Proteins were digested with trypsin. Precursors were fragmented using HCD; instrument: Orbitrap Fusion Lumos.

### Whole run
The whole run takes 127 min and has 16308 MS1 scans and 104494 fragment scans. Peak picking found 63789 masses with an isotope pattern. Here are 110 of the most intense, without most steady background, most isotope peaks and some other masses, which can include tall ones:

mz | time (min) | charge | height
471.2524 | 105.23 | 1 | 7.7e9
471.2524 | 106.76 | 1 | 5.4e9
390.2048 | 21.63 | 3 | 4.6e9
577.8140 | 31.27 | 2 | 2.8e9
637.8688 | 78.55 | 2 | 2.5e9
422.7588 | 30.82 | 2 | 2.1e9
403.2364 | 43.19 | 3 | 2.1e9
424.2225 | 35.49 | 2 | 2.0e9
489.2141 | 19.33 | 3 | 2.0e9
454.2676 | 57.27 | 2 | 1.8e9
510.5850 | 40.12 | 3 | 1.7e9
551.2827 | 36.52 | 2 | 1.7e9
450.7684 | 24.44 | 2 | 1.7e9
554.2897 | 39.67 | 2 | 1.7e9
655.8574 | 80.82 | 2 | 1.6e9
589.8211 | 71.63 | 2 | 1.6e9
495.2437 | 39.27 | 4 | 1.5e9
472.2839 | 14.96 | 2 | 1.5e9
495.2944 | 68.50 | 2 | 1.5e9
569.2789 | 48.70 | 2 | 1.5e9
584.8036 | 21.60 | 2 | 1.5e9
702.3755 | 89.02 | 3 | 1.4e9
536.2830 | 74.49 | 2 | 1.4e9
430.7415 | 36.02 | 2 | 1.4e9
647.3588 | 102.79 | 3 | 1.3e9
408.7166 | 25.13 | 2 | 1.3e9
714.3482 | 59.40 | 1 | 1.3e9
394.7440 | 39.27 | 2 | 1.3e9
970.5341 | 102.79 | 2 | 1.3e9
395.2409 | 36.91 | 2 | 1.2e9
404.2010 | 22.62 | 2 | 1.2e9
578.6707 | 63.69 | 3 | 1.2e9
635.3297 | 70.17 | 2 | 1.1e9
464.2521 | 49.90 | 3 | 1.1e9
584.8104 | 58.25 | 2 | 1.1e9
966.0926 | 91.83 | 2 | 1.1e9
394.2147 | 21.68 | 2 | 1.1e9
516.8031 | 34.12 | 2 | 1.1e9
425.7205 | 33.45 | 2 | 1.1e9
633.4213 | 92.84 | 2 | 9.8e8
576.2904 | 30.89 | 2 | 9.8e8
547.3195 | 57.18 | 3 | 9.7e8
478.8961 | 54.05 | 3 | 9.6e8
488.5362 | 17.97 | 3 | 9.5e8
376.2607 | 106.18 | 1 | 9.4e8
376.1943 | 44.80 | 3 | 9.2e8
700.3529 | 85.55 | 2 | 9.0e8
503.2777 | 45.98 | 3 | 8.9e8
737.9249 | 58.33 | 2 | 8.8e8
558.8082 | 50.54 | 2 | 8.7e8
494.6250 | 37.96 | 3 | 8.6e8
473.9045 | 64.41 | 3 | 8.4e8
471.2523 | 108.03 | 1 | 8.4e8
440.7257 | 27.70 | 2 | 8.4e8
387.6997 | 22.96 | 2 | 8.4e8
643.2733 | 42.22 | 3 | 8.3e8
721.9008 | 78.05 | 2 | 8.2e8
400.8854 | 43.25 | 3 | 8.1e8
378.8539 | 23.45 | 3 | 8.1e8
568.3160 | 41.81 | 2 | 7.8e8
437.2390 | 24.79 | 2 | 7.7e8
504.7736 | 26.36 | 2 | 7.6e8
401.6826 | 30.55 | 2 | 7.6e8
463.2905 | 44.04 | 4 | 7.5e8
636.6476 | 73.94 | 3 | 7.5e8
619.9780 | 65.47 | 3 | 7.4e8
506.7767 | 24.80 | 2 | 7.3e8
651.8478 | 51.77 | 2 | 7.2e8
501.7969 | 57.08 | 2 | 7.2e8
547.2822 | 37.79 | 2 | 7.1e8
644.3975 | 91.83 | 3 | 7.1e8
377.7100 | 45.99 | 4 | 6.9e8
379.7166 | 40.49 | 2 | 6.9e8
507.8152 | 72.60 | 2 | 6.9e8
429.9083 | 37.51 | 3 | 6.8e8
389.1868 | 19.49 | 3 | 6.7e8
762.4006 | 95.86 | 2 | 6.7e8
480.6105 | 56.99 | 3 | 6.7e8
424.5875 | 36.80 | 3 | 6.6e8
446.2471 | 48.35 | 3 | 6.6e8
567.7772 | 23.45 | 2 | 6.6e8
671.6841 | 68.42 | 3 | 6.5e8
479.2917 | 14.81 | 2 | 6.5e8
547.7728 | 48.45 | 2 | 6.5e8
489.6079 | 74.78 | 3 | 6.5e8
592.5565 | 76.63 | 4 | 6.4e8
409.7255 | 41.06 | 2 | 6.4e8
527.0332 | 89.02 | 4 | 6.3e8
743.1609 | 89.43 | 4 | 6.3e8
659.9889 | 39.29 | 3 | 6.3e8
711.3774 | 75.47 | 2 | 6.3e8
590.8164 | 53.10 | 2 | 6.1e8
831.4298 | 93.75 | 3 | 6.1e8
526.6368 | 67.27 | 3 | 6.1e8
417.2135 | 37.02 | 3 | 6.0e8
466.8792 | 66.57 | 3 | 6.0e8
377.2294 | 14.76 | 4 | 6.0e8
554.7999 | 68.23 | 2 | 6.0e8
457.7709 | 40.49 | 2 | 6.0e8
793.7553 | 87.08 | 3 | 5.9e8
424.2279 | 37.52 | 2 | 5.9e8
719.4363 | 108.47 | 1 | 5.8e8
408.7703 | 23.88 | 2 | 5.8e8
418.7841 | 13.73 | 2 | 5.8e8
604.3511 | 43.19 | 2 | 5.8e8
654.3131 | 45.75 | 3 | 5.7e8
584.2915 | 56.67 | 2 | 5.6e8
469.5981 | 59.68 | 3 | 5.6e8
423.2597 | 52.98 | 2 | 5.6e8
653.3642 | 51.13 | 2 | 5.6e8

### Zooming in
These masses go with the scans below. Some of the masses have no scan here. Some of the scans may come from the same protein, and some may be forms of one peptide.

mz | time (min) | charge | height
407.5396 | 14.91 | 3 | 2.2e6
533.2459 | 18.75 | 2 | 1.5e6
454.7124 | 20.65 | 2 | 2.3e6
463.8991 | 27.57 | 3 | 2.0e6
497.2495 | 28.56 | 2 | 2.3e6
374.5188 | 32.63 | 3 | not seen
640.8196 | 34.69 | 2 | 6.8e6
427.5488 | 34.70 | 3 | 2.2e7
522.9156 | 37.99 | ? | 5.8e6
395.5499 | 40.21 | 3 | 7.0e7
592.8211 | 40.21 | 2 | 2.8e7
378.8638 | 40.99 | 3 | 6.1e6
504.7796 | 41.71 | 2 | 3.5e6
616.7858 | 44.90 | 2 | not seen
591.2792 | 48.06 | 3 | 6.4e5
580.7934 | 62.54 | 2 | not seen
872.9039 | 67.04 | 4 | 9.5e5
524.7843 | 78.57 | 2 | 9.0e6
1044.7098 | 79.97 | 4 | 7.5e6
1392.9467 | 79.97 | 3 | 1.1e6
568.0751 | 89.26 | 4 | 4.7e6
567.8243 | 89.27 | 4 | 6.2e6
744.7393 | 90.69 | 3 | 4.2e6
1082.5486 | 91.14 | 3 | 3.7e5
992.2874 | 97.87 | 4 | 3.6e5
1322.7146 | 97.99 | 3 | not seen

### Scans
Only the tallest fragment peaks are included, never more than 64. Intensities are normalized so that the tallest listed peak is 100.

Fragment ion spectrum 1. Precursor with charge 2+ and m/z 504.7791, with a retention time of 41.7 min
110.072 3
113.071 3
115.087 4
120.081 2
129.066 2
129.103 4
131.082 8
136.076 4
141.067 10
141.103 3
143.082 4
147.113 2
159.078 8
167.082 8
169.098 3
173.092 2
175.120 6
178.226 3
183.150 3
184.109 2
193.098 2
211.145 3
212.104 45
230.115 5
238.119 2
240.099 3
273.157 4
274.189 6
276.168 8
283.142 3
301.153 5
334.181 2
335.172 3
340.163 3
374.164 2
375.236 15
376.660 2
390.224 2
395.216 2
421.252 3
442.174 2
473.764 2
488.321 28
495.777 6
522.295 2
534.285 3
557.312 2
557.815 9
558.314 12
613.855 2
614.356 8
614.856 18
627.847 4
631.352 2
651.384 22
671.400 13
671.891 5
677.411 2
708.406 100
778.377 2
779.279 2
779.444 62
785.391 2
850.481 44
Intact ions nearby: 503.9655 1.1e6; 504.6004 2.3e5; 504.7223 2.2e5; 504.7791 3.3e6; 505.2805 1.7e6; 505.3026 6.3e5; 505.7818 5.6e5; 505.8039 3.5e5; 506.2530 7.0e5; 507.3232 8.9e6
Proposed peptides: {"GTAAGYLVTR": 0.99}
Fragment assignments:
115.087	internal AA-CO
129.066	internal AG
131.082	a2
136.076	imm(Y)
141.067	b2-H2O
143.082	internal AA
159.078	b2
173.092	internal TA
175.120	y1
212.104	b3-H2O
230.115	b3
273.157	a4
276.168	y2
283.142	b4-H2O
301.153	b4
340.163	b5-H2O
375.236	y3
390.224	y7^2
488.321	y4
495.777	prec-H2O^2
651.384	y5
708.406	y6
779.444	y7
850.481	y8

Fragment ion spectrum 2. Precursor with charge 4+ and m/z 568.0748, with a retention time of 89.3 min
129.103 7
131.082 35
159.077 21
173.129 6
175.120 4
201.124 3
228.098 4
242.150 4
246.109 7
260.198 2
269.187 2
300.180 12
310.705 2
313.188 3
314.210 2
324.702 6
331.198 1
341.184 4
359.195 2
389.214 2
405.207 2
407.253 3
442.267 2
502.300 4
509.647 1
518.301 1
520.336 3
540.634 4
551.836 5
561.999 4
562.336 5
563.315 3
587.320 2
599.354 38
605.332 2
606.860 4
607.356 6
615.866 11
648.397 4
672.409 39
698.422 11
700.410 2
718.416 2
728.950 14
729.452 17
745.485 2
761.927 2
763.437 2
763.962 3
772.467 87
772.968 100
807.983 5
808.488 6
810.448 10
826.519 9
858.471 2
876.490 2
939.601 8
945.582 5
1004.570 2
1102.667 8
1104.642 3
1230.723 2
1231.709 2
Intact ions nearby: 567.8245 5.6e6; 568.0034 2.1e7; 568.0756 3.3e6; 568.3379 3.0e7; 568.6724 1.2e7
Proposed peptides: {"IRHIQPGAFDVFDRLLELK isolated at M+2": 0.55, "something unlisted": 0.45}
Fragment assignments:
129.103	y1-H2O
260.198	y2
324.702	b5^2
407.253	b3
520.336	b4
540.634	y14^3
563.315	prec-NH3^4
648.397	b5
761.927	y13^2
810.448	y14^2

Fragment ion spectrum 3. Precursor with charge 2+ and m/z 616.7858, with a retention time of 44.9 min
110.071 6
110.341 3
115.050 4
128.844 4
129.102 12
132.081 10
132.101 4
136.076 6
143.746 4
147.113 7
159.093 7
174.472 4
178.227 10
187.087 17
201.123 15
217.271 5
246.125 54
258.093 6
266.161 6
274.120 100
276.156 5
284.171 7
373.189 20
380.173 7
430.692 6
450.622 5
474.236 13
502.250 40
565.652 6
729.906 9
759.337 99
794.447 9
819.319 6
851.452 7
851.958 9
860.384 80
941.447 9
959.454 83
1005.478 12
Proposed peptides: {"SWVTPC(cam)PEEK": 0.99}
Fragment assignments:
129.102	y1-H2O
147.113	y1
159.093	imm(W)
201.123	internal VT
246.125	a2
258.093	internal PC(cam)
274.120	b2
276.156	y2
373.189	b3
380.173	y6^2
430.692	y7^2
474.236	b4
502.250	y4
759.337	y6
860.384	y7
941.447	y8-H2O
959.454	y8

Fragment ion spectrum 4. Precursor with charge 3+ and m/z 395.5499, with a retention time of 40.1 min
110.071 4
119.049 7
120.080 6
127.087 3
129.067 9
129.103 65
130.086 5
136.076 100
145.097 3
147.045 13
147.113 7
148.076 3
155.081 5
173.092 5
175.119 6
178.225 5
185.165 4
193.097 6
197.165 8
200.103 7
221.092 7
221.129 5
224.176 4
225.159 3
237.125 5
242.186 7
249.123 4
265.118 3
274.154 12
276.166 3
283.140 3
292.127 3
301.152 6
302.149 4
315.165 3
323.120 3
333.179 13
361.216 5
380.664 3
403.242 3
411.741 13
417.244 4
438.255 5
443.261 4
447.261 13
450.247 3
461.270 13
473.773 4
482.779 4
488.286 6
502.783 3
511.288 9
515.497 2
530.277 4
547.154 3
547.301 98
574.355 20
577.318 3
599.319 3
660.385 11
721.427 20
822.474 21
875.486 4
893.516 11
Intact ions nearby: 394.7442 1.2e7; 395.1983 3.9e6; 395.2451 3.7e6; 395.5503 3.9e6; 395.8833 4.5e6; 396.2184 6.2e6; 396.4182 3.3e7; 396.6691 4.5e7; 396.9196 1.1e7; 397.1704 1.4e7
Proposed peptides: {"YGAATFIKGEK": 0.99}
Fragment assignments:
120.080	imm(F)
129.067	internal GA
129.103	y1-H2O
130.086	y1-NH3
136.076	imm(Y)
145.097	internal AT-CO
147.113	y1
155.081	internal AT-H2O
173.092	internal AT
193.097	a2
200.103	internal GAA
221.092	b2
221.129	internal TF-CO
242.186	internal IK
249.123	internal TF
292.127	b3
301.152	internal GAAT
315.165	y3-H2O
333.179	y3
361.216	y6^2
411.741	y7^2
438.255	y8-H2O^2
443.261	y4-H2O
447.261	y8^2
461.270	y4
473.773	y9-H2O^2
482.779	y9^2
502.783	y10-NH3^2
511.288	y10^2
574.355	y5
721.427	y6
822.474	y7
875.486	y8-H2O
893.516	y8

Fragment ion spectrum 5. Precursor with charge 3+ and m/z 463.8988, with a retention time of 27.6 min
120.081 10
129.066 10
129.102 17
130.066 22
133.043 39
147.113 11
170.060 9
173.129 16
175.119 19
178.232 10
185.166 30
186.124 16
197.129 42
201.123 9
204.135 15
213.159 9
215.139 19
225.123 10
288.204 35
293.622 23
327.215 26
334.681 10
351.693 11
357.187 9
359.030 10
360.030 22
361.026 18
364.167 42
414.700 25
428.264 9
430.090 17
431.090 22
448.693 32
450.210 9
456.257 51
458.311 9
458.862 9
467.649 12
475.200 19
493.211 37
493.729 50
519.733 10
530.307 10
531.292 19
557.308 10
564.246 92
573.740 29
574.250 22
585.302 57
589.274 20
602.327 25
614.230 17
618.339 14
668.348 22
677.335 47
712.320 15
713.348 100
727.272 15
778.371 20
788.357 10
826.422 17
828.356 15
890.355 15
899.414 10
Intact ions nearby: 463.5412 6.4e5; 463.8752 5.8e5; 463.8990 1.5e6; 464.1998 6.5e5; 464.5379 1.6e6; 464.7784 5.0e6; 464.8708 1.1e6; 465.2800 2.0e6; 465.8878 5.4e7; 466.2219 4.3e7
Proposed peptides: {"RVAEEQLAEC(cam)GK": 0.99}
Fragment assignments:
120.081	b2-NH3^2
129.102	y1-H2O
133.043	imm(C(cam))
147.113	y1
186.124	y2-H2O
204.135	y2
327.215	b3
357.187	b6^2
364.167	y3
428.264	a4
456.257	b4
475.200	y4-H2O
493.211	y4
557.308	a5
564.246	y5
585.302	b5
677.335	y6
788.357	y7-NH3
Apparently also in the isolation window: RC(cam)C(cam)HC(cam)C(cam)LLGR, 3+, precursor 464.54. Ions: y1 175.119, y4 458.311, b4 614.230, y5 618.339, y6 778.371

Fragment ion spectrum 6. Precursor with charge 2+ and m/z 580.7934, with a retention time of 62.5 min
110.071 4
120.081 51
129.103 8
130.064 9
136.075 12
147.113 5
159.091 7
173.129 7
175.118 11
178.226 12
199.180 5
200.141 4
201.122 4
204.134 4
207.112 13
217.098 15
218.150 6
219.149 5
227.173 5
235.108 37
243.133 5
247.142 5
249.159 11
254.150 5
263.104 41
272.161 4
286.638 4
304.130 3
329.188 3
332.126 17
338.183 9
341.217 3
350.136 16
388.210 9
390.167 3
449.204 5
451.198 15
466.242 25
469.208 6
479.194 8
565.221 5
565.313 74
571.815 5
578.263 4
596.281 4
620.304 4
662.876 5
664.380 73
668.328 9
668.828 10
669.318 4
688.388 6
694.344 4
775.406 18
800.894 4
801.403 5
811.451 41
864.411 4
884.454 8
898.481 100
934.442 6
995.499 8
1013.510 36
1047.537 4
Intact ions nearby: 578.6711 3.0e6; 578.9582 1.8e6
Proposed peptides: {"FDSFVVQYR": 0.99}
Fragment assignments:
120.081	imm(F)
136.075	imm(Y)
175.118	y1
235.108	a2
263.104	b2
332.126	b3-H2O
338.183	y2
350.136	b3
449.204	internal DSFV
466.242	y3
479.194	b4-H2O
565.313	y4
578.263	b5-H2O
664.380	y5
811.451	y6
898.481	y7
995.499	y8-H2O
1013.510	y8

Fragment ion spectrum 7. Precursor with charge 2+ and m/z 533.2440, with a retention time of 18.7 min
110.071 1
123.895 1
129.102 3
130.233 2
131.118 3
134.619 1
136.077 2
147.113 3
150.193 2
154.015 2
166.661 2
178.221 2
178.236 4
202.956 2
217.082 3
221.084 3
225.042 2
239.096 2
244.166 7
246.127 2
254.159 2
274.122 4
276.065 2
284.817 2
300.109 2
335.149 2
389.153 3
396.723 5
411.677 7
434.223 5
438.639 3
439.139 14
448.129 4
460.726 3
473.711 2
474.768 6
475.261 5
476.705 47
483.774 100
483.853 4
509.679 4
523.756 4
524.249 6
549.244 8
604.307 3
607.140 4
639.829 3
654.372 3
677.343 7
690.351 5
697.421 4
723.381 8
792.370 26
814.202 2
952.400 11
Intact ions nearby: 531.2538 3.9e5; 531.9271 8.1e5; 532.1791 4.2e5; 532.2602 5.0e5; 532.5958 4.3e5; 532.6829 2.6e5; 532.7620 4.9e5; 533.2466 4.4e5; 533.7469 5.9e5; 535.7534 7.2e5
Proposed peptides: {"IC(cam)DKDVC(cam)R": 0.90}
Fragment assignments:
246.127	a2
274.122	b2
335.149	y2
389.153	b3
434.223	y3
476.705	y7^2
524.249	prec-H2O^2
549.244	y4
677.343	y5
792.370	y6
952.400	y7

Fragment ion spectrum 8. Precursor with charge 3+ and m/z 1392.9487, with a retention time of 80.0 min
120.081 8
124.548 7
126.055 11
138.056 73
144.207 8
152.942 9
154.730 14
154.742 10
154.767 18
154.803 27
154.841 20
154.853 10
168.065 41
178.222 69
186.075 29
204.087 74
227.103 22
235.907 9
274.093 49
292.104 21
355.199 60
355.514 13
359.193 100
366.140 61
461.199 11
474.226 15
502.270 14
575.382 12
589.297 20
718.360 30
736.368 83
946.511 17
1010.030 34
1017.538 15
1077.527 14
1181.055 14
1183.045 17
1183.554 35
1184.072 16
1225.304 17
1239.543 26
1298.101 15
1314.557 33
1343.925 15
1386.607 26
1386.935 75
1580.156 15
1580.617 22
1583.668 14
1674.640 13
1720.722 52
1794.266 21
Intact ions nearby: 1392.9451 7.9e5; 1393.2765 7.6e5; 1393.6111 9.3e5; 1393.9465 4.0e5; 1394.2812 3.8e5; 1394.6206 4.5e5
Proposed peptides: {"FSPEKFPLAGLEENYC(cam)RNPDNDENGPWC(cam)YTTDPDK isolated at M+1": 0.60, "something unlisted": 0.40}
Fragment assignments:
120.081	imm(F)
355.199	internal PEK
359.193	y3
461.199	b4
474.226	y4
502.270	internal PEKF
589.297	b5
718.360	b6-H2O
736.368	b6
946.511	b8
1017.538	b9
1183.045	b20^2
1183.554	b20^2 13C
1386.607	prec-H2O^3
1386.935	prec-NH3^3
1580.156	y26^2
1720.722	y29^2
1794.266	y30^2

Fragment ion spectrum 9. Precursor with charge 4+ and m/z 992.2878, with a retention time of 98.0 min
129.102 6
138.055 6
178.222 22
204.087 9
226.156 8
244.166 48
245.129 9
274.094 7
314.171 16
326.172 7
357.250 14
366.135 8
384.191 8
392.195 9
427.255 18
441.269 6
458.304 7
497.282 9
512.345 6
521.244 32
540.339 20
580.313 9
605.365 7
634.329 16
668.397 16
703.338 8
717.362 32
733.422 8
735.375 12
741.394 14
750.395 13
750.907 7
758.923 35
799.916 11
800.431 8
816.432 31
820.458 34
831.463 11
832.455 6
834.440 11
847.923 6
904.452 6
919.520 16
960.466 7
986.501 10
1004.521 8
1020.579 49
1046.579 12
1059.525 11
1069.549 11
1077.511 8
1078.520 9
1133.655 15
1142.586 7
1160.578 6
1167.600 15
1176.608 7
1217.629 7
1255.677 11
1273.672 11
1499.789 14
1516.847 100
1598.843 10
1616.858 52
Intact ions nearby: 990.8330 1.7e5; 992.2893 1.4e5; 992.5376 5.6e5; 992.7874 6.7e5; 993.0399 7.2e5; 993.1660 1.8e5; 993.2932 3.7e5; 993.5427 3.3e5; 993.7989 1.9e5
Proposed peptides: {"VDVLIQYSKPEASSVPFFEITVPASQLTVSQFTLPK": 0.99}
Fragment assignments:
129.102	y1-H2O
226.156	y2-H2O
244.166	y2
245.129	internal PF
314.171	b3
357.250	y3
384.191	internal PASQ
392.195	internal PFF
427.255	b4
441.269	y4-NH3
458.304	y4
512.345	a5
521.244	internal PFFE
540.339	b5
605.365	y5
634.329	internal PFFEI
668.397	b6
733.422	y6
735.375	internal PFFEIT
750.395	b14-H2O^2
758.923	y14^2
799.916	b15-H2O^2
820.458	y7
831.463	b7
919.520	y8
1004.521	b18^2
1020.579	y9
1046.579	b9
1133.655	y10
1167.600	b21-NH3^2
1499.789	b14-H2O
1516.847	y14
1598.843	b15-H2O
1616.858	b15

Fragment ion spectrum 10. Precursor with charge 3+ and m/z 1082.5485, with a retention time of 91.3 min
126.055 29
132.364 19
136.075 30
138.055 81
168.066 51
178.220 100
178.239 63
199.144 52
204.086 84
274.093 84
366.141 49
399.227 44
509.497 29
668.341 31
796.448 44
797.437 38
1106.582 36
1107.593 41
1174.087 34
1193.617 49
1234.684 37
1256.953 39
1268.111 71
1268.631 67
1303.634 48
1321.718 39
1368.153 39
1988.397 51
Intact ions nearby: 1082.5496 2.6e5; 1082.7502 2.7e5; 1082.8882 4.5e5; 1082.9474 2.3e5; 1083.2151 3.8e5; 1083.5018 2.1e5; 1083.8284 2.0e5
Proposed peptides: {"VVAELQAGMC(cam)FIN(deam)NYNVSPVELPFGGYKK": 0.30, "VVAELQAGMC(cam)FINN(deam)YNVSPVELPFGGYKK": 0.30, "VVAELQAGMC(cam)FINNYN(deam)VSPVELPFGGYKK": 0.25}
Fragment assignments for the leading candidate:
136.075	imm(Y)
199.144	b2
399.227	b4
796.448	y7
1174.087	y20^2
1234.684	y11
1268.111	y22^2
1303.634	y23^2
1321.718	y12

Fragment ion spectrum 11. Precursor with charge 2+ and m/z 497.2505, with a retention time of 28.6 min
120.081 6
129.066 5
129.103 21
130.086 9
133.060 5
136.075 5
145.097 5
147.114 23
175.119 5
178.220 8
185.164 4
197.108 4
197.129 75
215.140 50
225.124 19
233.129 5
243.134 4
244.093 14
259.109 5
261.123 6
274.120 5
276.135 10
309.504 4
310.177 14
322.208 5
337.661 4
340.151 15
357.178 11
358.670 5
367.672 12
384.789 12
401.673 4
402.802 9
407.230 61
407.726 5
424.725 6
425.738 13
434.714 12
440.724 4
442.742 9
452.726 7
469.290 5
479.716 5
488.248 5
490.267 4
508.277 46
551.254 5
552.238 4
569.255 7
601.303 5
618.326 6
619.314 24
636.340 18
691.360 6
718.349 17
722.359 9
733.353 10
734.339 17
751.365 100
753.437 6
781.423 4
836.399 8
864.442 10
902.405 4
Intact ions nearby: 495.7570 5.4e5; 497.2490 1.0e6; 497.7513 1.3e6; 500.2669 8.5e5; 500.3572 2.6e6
Proposed peptides: {"EIDQTPYK": 0.99}
Fragment assignments:
129.103	y1-H2O
130.086	y1-NH3
136.075	imm(Y)
147.114	y1
215.140	a2
225.124	b2-H2O
233.129	internal PY-CO
243.134	b2
244.093	internal DQ
261.123	internal PY
310.177	y2
340.151	b3-H2O
357.178	internal IDQ
367.672	y6-NH3^2
407.230	y3
488.248	prec-H2O^2
490.267	y4-H2O
508.277	y4
569.255	b5-H2O
618.326	y5-H2O
619.314	y5-NH3
636.340	y5
733.353	y6-H2O
734.339	y6-NH3
751.365	y6
864.442	y7

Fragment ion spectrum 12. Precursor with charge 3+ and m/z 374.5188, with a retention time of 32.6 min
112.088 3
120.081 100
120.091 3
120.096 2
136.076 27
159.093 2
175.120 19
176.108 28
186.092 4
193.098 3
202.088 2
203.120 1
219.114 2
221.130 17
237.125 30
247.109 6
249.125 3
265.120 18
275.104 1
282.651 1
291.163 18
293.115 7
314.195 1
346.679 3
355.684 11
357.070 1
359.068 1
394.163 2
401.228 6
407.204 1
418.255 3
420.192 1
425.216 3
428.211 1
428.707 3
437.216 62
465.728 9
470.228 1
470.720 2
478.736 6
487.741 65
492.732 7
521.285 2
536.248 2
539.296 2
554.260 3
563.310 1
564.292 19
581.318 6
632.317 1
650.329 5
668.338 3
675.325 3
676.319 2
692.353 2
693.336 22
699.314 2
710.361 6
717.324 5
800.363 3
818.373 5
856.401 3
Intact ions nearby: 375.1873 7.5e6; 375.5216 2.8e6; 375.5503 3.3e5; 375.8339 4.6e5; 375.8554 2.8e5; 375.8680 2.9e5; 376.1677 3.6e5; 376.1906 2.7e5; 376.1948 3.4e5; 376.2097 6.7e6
Proposed peptides: {"FTYEYSRR": 0.99}
Fragment assignments:
112.088	imm(R-NH3)
120.081	imm(F)
136.076	imm(Y)
175.120	y1
221.130	a2
237.125	internal TY-CO
247.109	internal TY-H2O
249.125	b2
265.120	internal TY
275.104	internal YE-H2O
282.651	y4-NH3^2
291.163	y4^2
293.115	internal YE
314.195	y2-NH3
346.679	y5-H2O^2
355.684	y5^2
394.163	internal TYE
401.228	y3-NH3
407.204	internal YSR
418.255	y3
428.211	y6-H2O^2
428.707	y6-NH3^2
437.216	y6^2
478.736	y7-H2O^2
487.741	y7^2
536.248	internal EYSR
563.310	y4-H2O
564.292	y4-NH3
581.318	y4
692.353	y5-H2O
693.336	y5-NH3
710.361	y5
856.401	y6-NH3

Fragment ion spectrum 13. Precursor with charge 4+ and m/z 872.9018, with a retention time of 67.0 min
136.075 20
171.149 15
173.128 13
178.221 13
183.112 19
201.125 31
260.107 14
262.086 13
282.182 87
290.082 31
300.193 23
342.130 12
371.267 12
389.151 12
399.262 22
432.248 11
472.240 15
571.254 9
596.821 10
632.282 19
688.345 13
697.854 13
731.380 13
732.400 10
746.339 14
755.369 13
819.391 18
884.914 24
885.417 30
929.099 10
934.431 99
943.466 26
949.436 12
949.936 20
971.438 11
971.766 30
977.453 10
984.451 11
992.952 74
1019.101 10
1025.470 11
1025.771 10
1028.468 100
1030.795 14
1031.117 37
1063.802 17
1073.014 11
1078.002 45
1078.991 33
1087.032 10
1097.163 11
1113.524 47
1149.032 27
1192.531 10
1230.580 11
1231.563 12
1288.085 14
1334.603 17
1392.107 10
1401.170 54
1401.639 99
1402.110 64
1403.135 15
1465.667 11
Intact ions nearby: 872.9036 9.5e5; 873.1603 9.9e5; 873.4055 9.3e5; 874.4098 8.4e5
Proposed peptides: {"VTVVC(cam)EPEDYAAVASEMQDSDSKDTSLETRR": 0.99}
Fragment assignments:
136.075	imm(Y)
173.128	a2
183.112	b2-H2O
201.125	b2
260.107	internal VC(cam)
262.086	internal C(cam)E-CO
282.182	b3-H2O
290.082	internal C(cam)E
300.193	b3
342.130	internal PED
371.267	a4
389.151	internal VC(cam)E
399.262	b4
596.821	y10^2
688.345	b6
697.854	y12^2
755.369	y13^2
819.391	y14^2
884.914	y15^2
885.417	y15^2 13C
934.431	y25^3
949.436	y16^2
949.936	y16^2 13C
977.453	y26^3
984.451	y17-NH3^2
992.952	y17^2
1028.468	y18^2
1030.795	y27^3
1063.802	y28^3
1078.002	y19^2
1113.524	y20^2
1149.032	y21^2
1192.531	b10
1230.580	y22^2
1288.085	y23^2
1334.603	b12
1392.107	y25-H2O^2
1465.667	y26^2

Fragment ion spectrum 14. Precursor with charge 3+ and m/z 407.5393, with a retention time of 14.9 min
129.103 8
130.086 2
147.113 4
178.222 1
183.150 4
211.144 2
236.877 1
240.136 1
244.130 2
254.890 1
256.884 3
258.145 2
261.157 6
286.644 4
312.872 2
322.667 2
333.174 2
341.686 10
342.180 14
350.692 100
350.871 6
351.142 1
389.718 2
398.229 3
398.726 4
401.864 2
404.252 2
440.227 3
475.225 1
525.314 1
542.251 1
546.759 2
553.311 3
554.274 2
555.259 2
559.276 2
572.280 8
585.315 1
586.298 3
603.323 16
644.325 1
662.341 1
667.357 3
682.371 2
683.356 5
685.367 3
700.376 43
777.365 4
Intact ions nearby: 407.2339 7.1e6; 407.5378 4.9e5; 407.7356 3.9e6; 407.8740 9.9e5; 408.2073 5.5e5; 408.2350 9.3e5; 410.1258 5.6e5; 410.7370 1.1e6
Proposed peptides: {"KDSLDEEKEK": 0.90}
Fragment assignments:
129.103	y1-H2O
130.086	y1-NH3
147.113	y1
244.130	b2
258.145	y2-H2O
322.667	y5-H2O^2
401.864	prec-NH3^3
404.252	y3
542.251	b5-NH3
546.759	y9^2
559.276	b5
644.325	y5-H2O
662.341	y5
777.365	y6

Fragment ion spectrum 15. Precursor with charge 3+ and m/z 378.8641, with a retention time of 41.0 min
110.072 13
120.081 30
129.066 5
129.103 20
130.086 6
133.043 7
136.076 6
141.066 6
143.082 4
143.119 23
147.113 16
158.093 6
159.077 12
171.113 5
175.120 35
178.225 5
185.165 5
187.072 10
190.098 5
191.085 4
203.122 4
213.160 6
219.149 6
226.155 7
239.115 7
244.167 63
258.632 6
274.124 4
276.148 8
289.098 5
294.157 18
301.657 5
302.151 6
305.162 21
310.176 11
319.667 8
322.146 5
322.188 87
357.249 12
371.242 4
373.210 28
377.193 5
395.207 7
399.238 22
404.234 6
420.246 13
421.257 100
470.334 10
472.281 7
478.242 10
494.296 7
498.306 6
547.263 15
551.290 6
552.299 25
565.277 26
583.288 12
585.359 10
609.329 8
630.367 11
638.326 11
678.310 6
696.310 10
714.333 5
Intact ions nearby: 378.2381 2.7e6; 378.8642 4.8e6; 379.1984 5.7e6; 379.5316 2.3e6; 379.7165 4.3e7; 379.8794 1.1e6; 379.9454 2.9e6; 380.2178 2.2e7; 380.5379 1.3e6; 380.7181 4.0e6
Proposed peptides: {"GVHTTSMVFR": 0.99}
Fragment assignments:
110.072	imm(H)
120.081	imm(F)
129.103	a2
158.093	y1-NH3
175.120	y1
239.115	internal HT
276.148	b3-H2O
294.157	b3
305.162	y2-NH3
322.188	y2
377.193	b4-H2O
395.207	b4
404.234	y3-NH3
421.257	y3
478.242	b5-H2O
552.299	y4
565.277	b6-H2O
583.288	b6
696.310	b7-H2O
714.333	b7
Apparently also in the isolation window: GAC(cam)LLPK, 2+, precursor 379.72. Ions: b2 129.066, y1 147.113, y2 244.167, b3 289.098, y3 357.249, y4 470.334, y5 630.367

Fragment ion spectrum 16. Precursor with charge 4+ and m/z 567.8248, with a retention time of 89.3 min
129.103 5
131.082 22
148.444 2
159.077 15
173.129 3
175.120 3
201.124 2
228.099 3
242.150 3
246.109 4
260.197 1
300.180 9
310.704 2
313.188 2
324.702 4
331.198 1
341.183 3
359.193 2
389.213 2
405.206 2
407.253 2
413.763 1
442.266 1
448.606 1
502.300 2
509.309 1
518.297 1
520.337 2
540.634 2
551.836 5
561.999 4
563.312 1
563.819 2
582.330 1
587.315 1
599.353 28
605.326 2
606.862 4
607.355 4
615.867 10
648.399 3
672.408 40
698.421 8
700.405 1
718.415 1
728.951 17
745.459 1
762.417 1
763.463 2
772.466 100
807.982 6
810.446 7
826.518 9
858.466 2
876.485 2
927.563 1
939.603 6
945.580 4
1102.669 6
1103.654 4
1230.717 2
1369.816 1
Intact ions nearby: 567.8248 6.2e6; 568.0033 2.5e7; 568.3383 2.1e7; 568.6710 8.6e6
Proposed peptides: {"IRHIQPGAFDVFDRLLELK isolated at M+1": 0.75, "something unlisted": 0.25}
Fragment assignments:
129.103	y1-H2O
260.197	y2
324.702	b5^2
407.253	b3
520.337	b4
540.634	y14^3
563.312	prec-NH3^4
648.399	b5
810.446	y14^2

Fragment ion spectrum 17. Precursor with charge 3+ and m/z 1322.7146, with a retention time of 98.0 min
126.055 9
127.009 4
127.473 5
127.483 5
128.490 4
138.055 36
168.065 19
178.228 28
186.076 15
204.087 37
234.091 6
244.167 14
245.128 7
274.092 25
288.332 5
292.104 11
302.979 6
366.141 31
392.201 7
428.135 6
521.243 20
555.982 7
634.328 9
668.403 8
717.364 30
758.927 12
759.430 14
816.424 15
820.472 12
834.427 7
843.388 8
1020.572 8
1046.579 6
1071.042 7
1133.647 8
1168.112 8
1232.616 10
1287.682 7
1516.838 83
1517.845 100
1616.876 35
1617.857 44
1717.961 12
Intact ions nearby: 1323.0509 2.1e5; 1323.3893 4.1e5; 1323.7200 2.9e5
Same neutral mass as scan 9, at another charge and at about the same time. The peaks in common include scan 9's b9, b15, y2, y7, y9, y10, y14 and y14^2.
Proposed peptides: {"VDVLIQYSKPEASSVPFFEITVPASQLTVSQFTLPK": 0.60, "something unlisted": 0.40}
Fragment assignments:
244.167	y2
392.201	internal PFF
521.243	internal PFFE
634.328	internal PFFEI
668.403	b6
758.927	y14^2
759.430	y14^2 13C
820.472	y7
1020.572	y9
1046.579	b9
1133.647	y10
1516.838	y14
1517.845	y14 13C
1616.876	b15

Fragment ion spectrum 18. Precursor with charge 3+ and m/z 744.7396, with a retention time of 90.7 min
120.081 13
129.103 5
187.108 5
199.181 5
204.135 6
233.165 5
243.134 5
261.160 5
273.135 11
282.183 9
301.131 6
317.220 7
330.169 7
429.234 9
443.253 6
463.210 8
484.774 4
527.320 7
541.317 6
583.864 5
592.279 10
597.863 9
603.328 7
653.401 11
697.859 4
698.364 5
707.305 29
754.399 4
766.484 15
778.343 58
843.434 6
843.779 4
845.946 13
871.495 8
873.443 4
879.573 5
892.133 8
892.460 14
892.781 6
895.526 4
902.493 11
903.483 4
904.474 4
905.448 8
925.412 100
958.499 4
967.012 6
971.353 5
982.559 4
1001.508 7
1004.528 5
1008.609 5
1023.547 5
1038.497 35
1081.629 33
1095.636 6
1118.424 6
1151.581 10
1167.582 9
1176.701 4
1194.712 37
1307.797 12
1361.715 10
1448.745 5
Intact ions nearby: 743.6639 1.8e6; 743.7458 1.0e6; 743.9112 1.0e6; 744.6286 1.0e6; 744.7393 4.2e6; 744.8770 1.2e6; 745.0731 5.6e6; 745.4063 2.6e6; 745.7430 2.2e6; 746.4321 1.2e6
Proposed peptides: {"VSLELGGKSPLLIFADC(cam)DLGK": 0.99}
Fragment assignments:
120.081	imm(F)
129.103	y1-H2O
187.108	b2
204.135	y2
233.165	internal IF-CO
243.134	internal LE
261.160	internal IF
282.183	b3-H2O
317.220	y3
330.169	internal SLE
429.234	b4
443.253	internal SLEL
463.210	y8^2
484.774	b10^2
541.317	b11^2
592.279	y5
597.863	b12^2
707.305	y6
778.343	y7
845.946	y16^2
871.495	b9
902.493	y17^2
925.412	y8
958.499	b18^2
967.012	y18^2
1023.547	y19^2
1038.497	y9
1081.629	b11
1151.581	y10
1176.701	b12-H2O
1194.712	b12
1307.797	b13
1361.715	y12
1448.745	y13

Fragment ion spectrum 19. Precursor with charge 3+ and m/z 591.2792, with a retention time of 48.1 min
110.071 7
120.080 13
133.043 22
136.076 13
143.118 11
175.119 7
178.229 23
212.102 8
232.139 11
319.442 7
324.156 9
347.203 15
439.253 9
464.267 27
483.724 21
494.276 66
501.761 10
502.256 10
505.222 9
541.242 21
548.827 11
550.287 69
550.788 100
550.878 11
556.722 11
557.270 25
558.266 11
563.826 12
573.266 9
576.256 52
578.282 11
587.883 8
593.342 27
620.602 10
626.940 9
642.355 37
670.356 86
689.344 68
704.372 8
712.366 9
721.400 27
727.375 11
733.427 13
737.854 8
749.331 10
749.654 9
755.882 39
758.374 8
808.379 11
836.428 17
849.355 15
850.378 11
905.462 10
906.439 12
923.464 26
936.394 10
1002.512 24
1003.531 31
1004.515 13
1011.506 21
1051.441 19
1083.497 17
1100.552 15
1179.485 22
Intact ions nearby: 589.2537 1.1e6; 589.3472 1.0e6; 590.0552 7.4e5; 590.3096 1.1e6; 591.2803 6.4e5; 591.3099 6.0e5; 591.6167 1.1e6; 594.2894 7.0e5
Proposed peptides: {"RTC(cam)SALC(cam)SDQVFTAR": 0.99}
Fragment assignments:
120.080	imm(F)
133.043	imm(C(cam))
175.119	y1
347.203	y3
494.276	y4
505.222	b4
576.256	b5
593.342	y5
689.344	b6
704.372	y6-NH3
721.400	y6
749.331	y13-NH3^2
808.379	y14^2
836.428	y7
849.355	b7
905.462	y8-H2O
906.439	y8-NH3
923.464	y8
936.394	b8
1051.441	b9
1083.497	y9
1179.485	b10

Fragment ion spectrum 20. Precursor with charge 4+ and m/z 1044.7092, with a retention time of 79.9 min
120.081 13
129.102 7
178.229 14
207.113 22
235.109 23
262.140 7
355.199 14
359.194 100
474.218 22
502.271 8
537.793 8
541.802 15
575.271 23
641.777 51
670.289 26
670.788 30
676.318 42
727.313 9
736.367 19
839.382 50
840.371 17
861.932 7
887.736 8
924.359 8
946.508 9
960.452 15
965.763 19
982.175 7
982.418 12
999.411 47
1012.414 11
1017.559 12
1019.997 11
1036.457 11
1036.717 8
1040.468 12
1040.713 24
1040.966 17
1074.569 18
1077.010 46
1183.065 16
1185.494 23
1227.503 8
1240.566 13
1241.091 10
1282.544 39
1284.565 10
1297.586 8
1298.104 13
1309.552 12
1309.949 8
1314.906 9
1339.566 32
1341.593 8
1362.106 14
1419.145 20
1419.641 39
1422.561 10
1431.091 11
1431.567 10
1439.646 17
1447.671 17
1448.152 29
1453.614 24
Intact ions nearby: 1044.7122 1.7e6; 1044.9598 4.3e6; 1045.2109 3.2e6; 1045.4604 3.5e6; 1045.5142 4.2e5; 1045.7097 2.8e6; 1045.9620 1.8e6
Proposed peptides: {"FSPEKFPLAGLEENYC(cam)RNPDNDENGPWC(cam)YTTDPDK": 0.99}
Fragment assignments:
120.081	imm(F)
129.102	y1-H2O
207.113	a2
235.109	b2
262.140	y2
355.199	internal PEK
359.194	y3
474.218	y4
502.271	internal PEKF
537.793	b10^2
575.271	y5
641.777	y10^2
670.289	y11^2
670.788	y11^2 13C
676.318	y6
727.313	y12^2
736.367	b6
839.382	y7
861.932	b15^2
946.508	b8
999.411	y8
1012.414	y17^2
1017.559	b9
1019.997	b17^2
1040.468	prec-NH3^4
1040.713	prec-NH3^4 13C
1040.966	prec-NH3^4 13C2
1074.569	b10
1077.010	b18^2
1183.065	b20^2
1185.494	y9
1227.503	y20^2
1282.544	y10
1297.586	b22^2
1339.566	y11
1362.106	b23^2
1419.145	b24^2
1419.641	b24^2 13C
1453.614	y12

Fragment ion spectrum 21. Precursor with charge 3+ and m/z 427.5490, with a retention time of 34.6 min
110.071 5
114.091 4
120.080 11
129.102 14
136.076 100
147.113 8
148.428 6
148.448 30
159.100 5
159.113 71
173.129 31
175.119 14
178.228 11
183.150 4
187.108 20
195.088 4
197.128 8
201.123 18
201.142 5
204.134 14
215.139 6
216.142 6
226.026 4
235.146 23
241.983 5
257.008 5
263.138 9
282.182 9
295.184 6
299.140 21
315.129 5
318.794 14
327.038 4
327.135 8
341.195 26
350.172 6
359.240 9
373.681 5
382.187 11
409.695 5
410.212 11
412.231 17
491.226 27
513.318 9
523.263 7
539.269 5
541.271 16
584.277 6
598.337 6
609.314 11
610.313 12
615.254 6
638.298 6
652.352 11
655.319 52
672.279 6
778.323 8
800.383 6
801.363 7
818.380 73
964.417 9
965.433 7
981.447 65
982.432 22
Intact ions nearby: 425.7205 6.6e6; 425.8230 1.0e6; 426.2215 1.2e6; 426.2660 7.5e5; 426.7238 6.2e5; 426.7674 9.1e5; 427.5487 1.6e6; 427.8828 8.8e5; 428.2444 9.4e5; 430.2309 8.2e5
Proposed peptides: {"ISVYYNEAHGK": 0.99}
Fragment assignments:
110.071	imm(H)
129.102	y1-H2O
136.076	imm(Y)
147.113	y1
173.129	a2
187.108	y2-NH3
195.088	internal HG
201.123	b2
204.134	y2
235.146	internal VY-CO
263.138	internal VY
282.182	b3-H2O
299.140	internal YY-CO
315.129	internal NEA
327.135	internal YY
341.195	y3
350.172	internal SVY
409.695	y7^2
412.231	y4
491.226	y8^2
523.263	y5-H2O
541.271	y5
584.277	y10^2
638.298	y6-NH3
655.319	y6
801.363	y7-NH3
818.380	y7
964.417	y8-NH3
981.447	y8

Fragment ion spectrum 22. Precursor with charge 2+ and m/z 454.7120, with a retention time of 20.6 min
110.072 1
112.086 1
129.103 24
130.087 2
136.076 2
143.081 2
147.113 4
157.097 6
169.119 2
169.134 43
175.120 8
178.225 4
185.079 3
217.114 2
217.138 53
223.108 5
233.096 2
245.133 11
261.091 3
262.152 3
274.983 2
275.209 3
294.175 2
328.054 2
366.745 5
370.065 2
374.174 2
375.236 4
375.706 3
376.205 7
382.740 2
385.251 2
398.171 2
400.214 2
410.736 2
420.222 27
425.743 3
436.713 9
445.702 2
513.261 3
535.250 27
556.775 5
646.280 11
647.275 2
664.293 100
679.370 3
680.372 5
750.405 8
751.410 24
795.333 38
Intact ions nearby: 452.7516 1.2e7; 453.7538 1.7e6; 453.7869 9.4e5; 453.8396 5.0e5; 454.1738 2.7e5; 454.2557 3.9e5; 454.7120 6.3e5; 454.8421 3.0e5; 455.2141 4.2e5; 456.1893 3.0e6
Proposed peptides: {"LMEDGTSR": 0.99}
Fragment assignments:
112.086	imm(R-NH3)
175.120	y1
217.138	a2
233.096	internal ME-CO
245.133	b2
261.091	internal ME
262.152	y2
374.174	b3
398.171	y7^2
420.222	y4
535.250	y5
646.280	y6-H2O
647.275	b6
664.293	y6
795.333	y7

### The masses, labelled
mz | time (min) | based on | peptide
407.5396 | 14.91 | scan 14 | KDSLDEEKEK
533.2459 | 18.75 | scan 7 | IC(cam)DKDVC(cam)R
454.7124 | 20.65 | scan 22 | LMEDGTSR
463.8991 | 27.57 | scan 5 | RVAEEQLAEC(cam)GK
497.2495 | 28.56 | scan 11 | EIDQTPYK
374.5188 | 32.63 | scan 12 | FTYEYSRR
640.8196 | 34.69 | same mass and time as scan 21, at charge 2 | ISVYYNEAHGK
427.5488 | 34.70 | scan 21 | ISVYYNEAHGK
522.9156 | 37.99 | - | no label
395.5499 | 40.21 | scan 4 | YGAATFIKGEK
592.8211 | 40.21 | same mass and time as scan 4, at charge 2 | YGAATFIKGEK
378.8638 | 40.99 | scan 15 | GVHTTSMVFR
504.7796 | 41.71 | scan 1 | GTAAGYLVTR
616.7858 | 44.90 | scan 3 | SWVTPC(cam)PEEK
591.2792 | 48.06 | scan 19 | RTC(cam)SALC(cam)SDQVFTAR
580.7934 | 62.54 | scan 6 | FDSFVVQYR
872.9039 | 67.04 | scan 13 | VTVVC(cam)EPEDYAAVASEMQDSDSKDTSLETRR
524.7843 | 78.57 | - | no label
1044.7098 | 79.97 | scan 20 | FSPEKFPLAGLEENYC(cam)RNPDNDENGPWC(cam)YTTDPDK
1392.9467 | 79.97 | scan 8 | FSPEKFPLAGLEENYC(cam)RNPDNDENGPWC(cam)YTTDPDK isolated at M+1 (uncertain)
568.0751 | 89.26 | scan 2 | IRHIQPGAFDVFDRLLELK isolated at M+2 (uncertain)
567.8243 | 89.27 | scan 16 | IRHIQPGAFDVFDRLLELK isolated at M+1 (uncertain)
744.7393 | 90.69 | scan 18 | VSLELGGKSPLLIFADC(cam)DLGK
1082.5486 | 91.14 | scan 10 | VVAELQAGMC(cam)FIN(deam)NYNVSPVELPFGGYKK (uncertain)
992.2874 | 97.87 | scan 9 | VDVLIQYSKPEASSVPFFEITVPASQLTVSQFTLPK
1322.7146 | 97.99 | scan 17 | VDVLIQYSKPEASSVPFFEITVPASQLTVSQFTLPK (uncertain)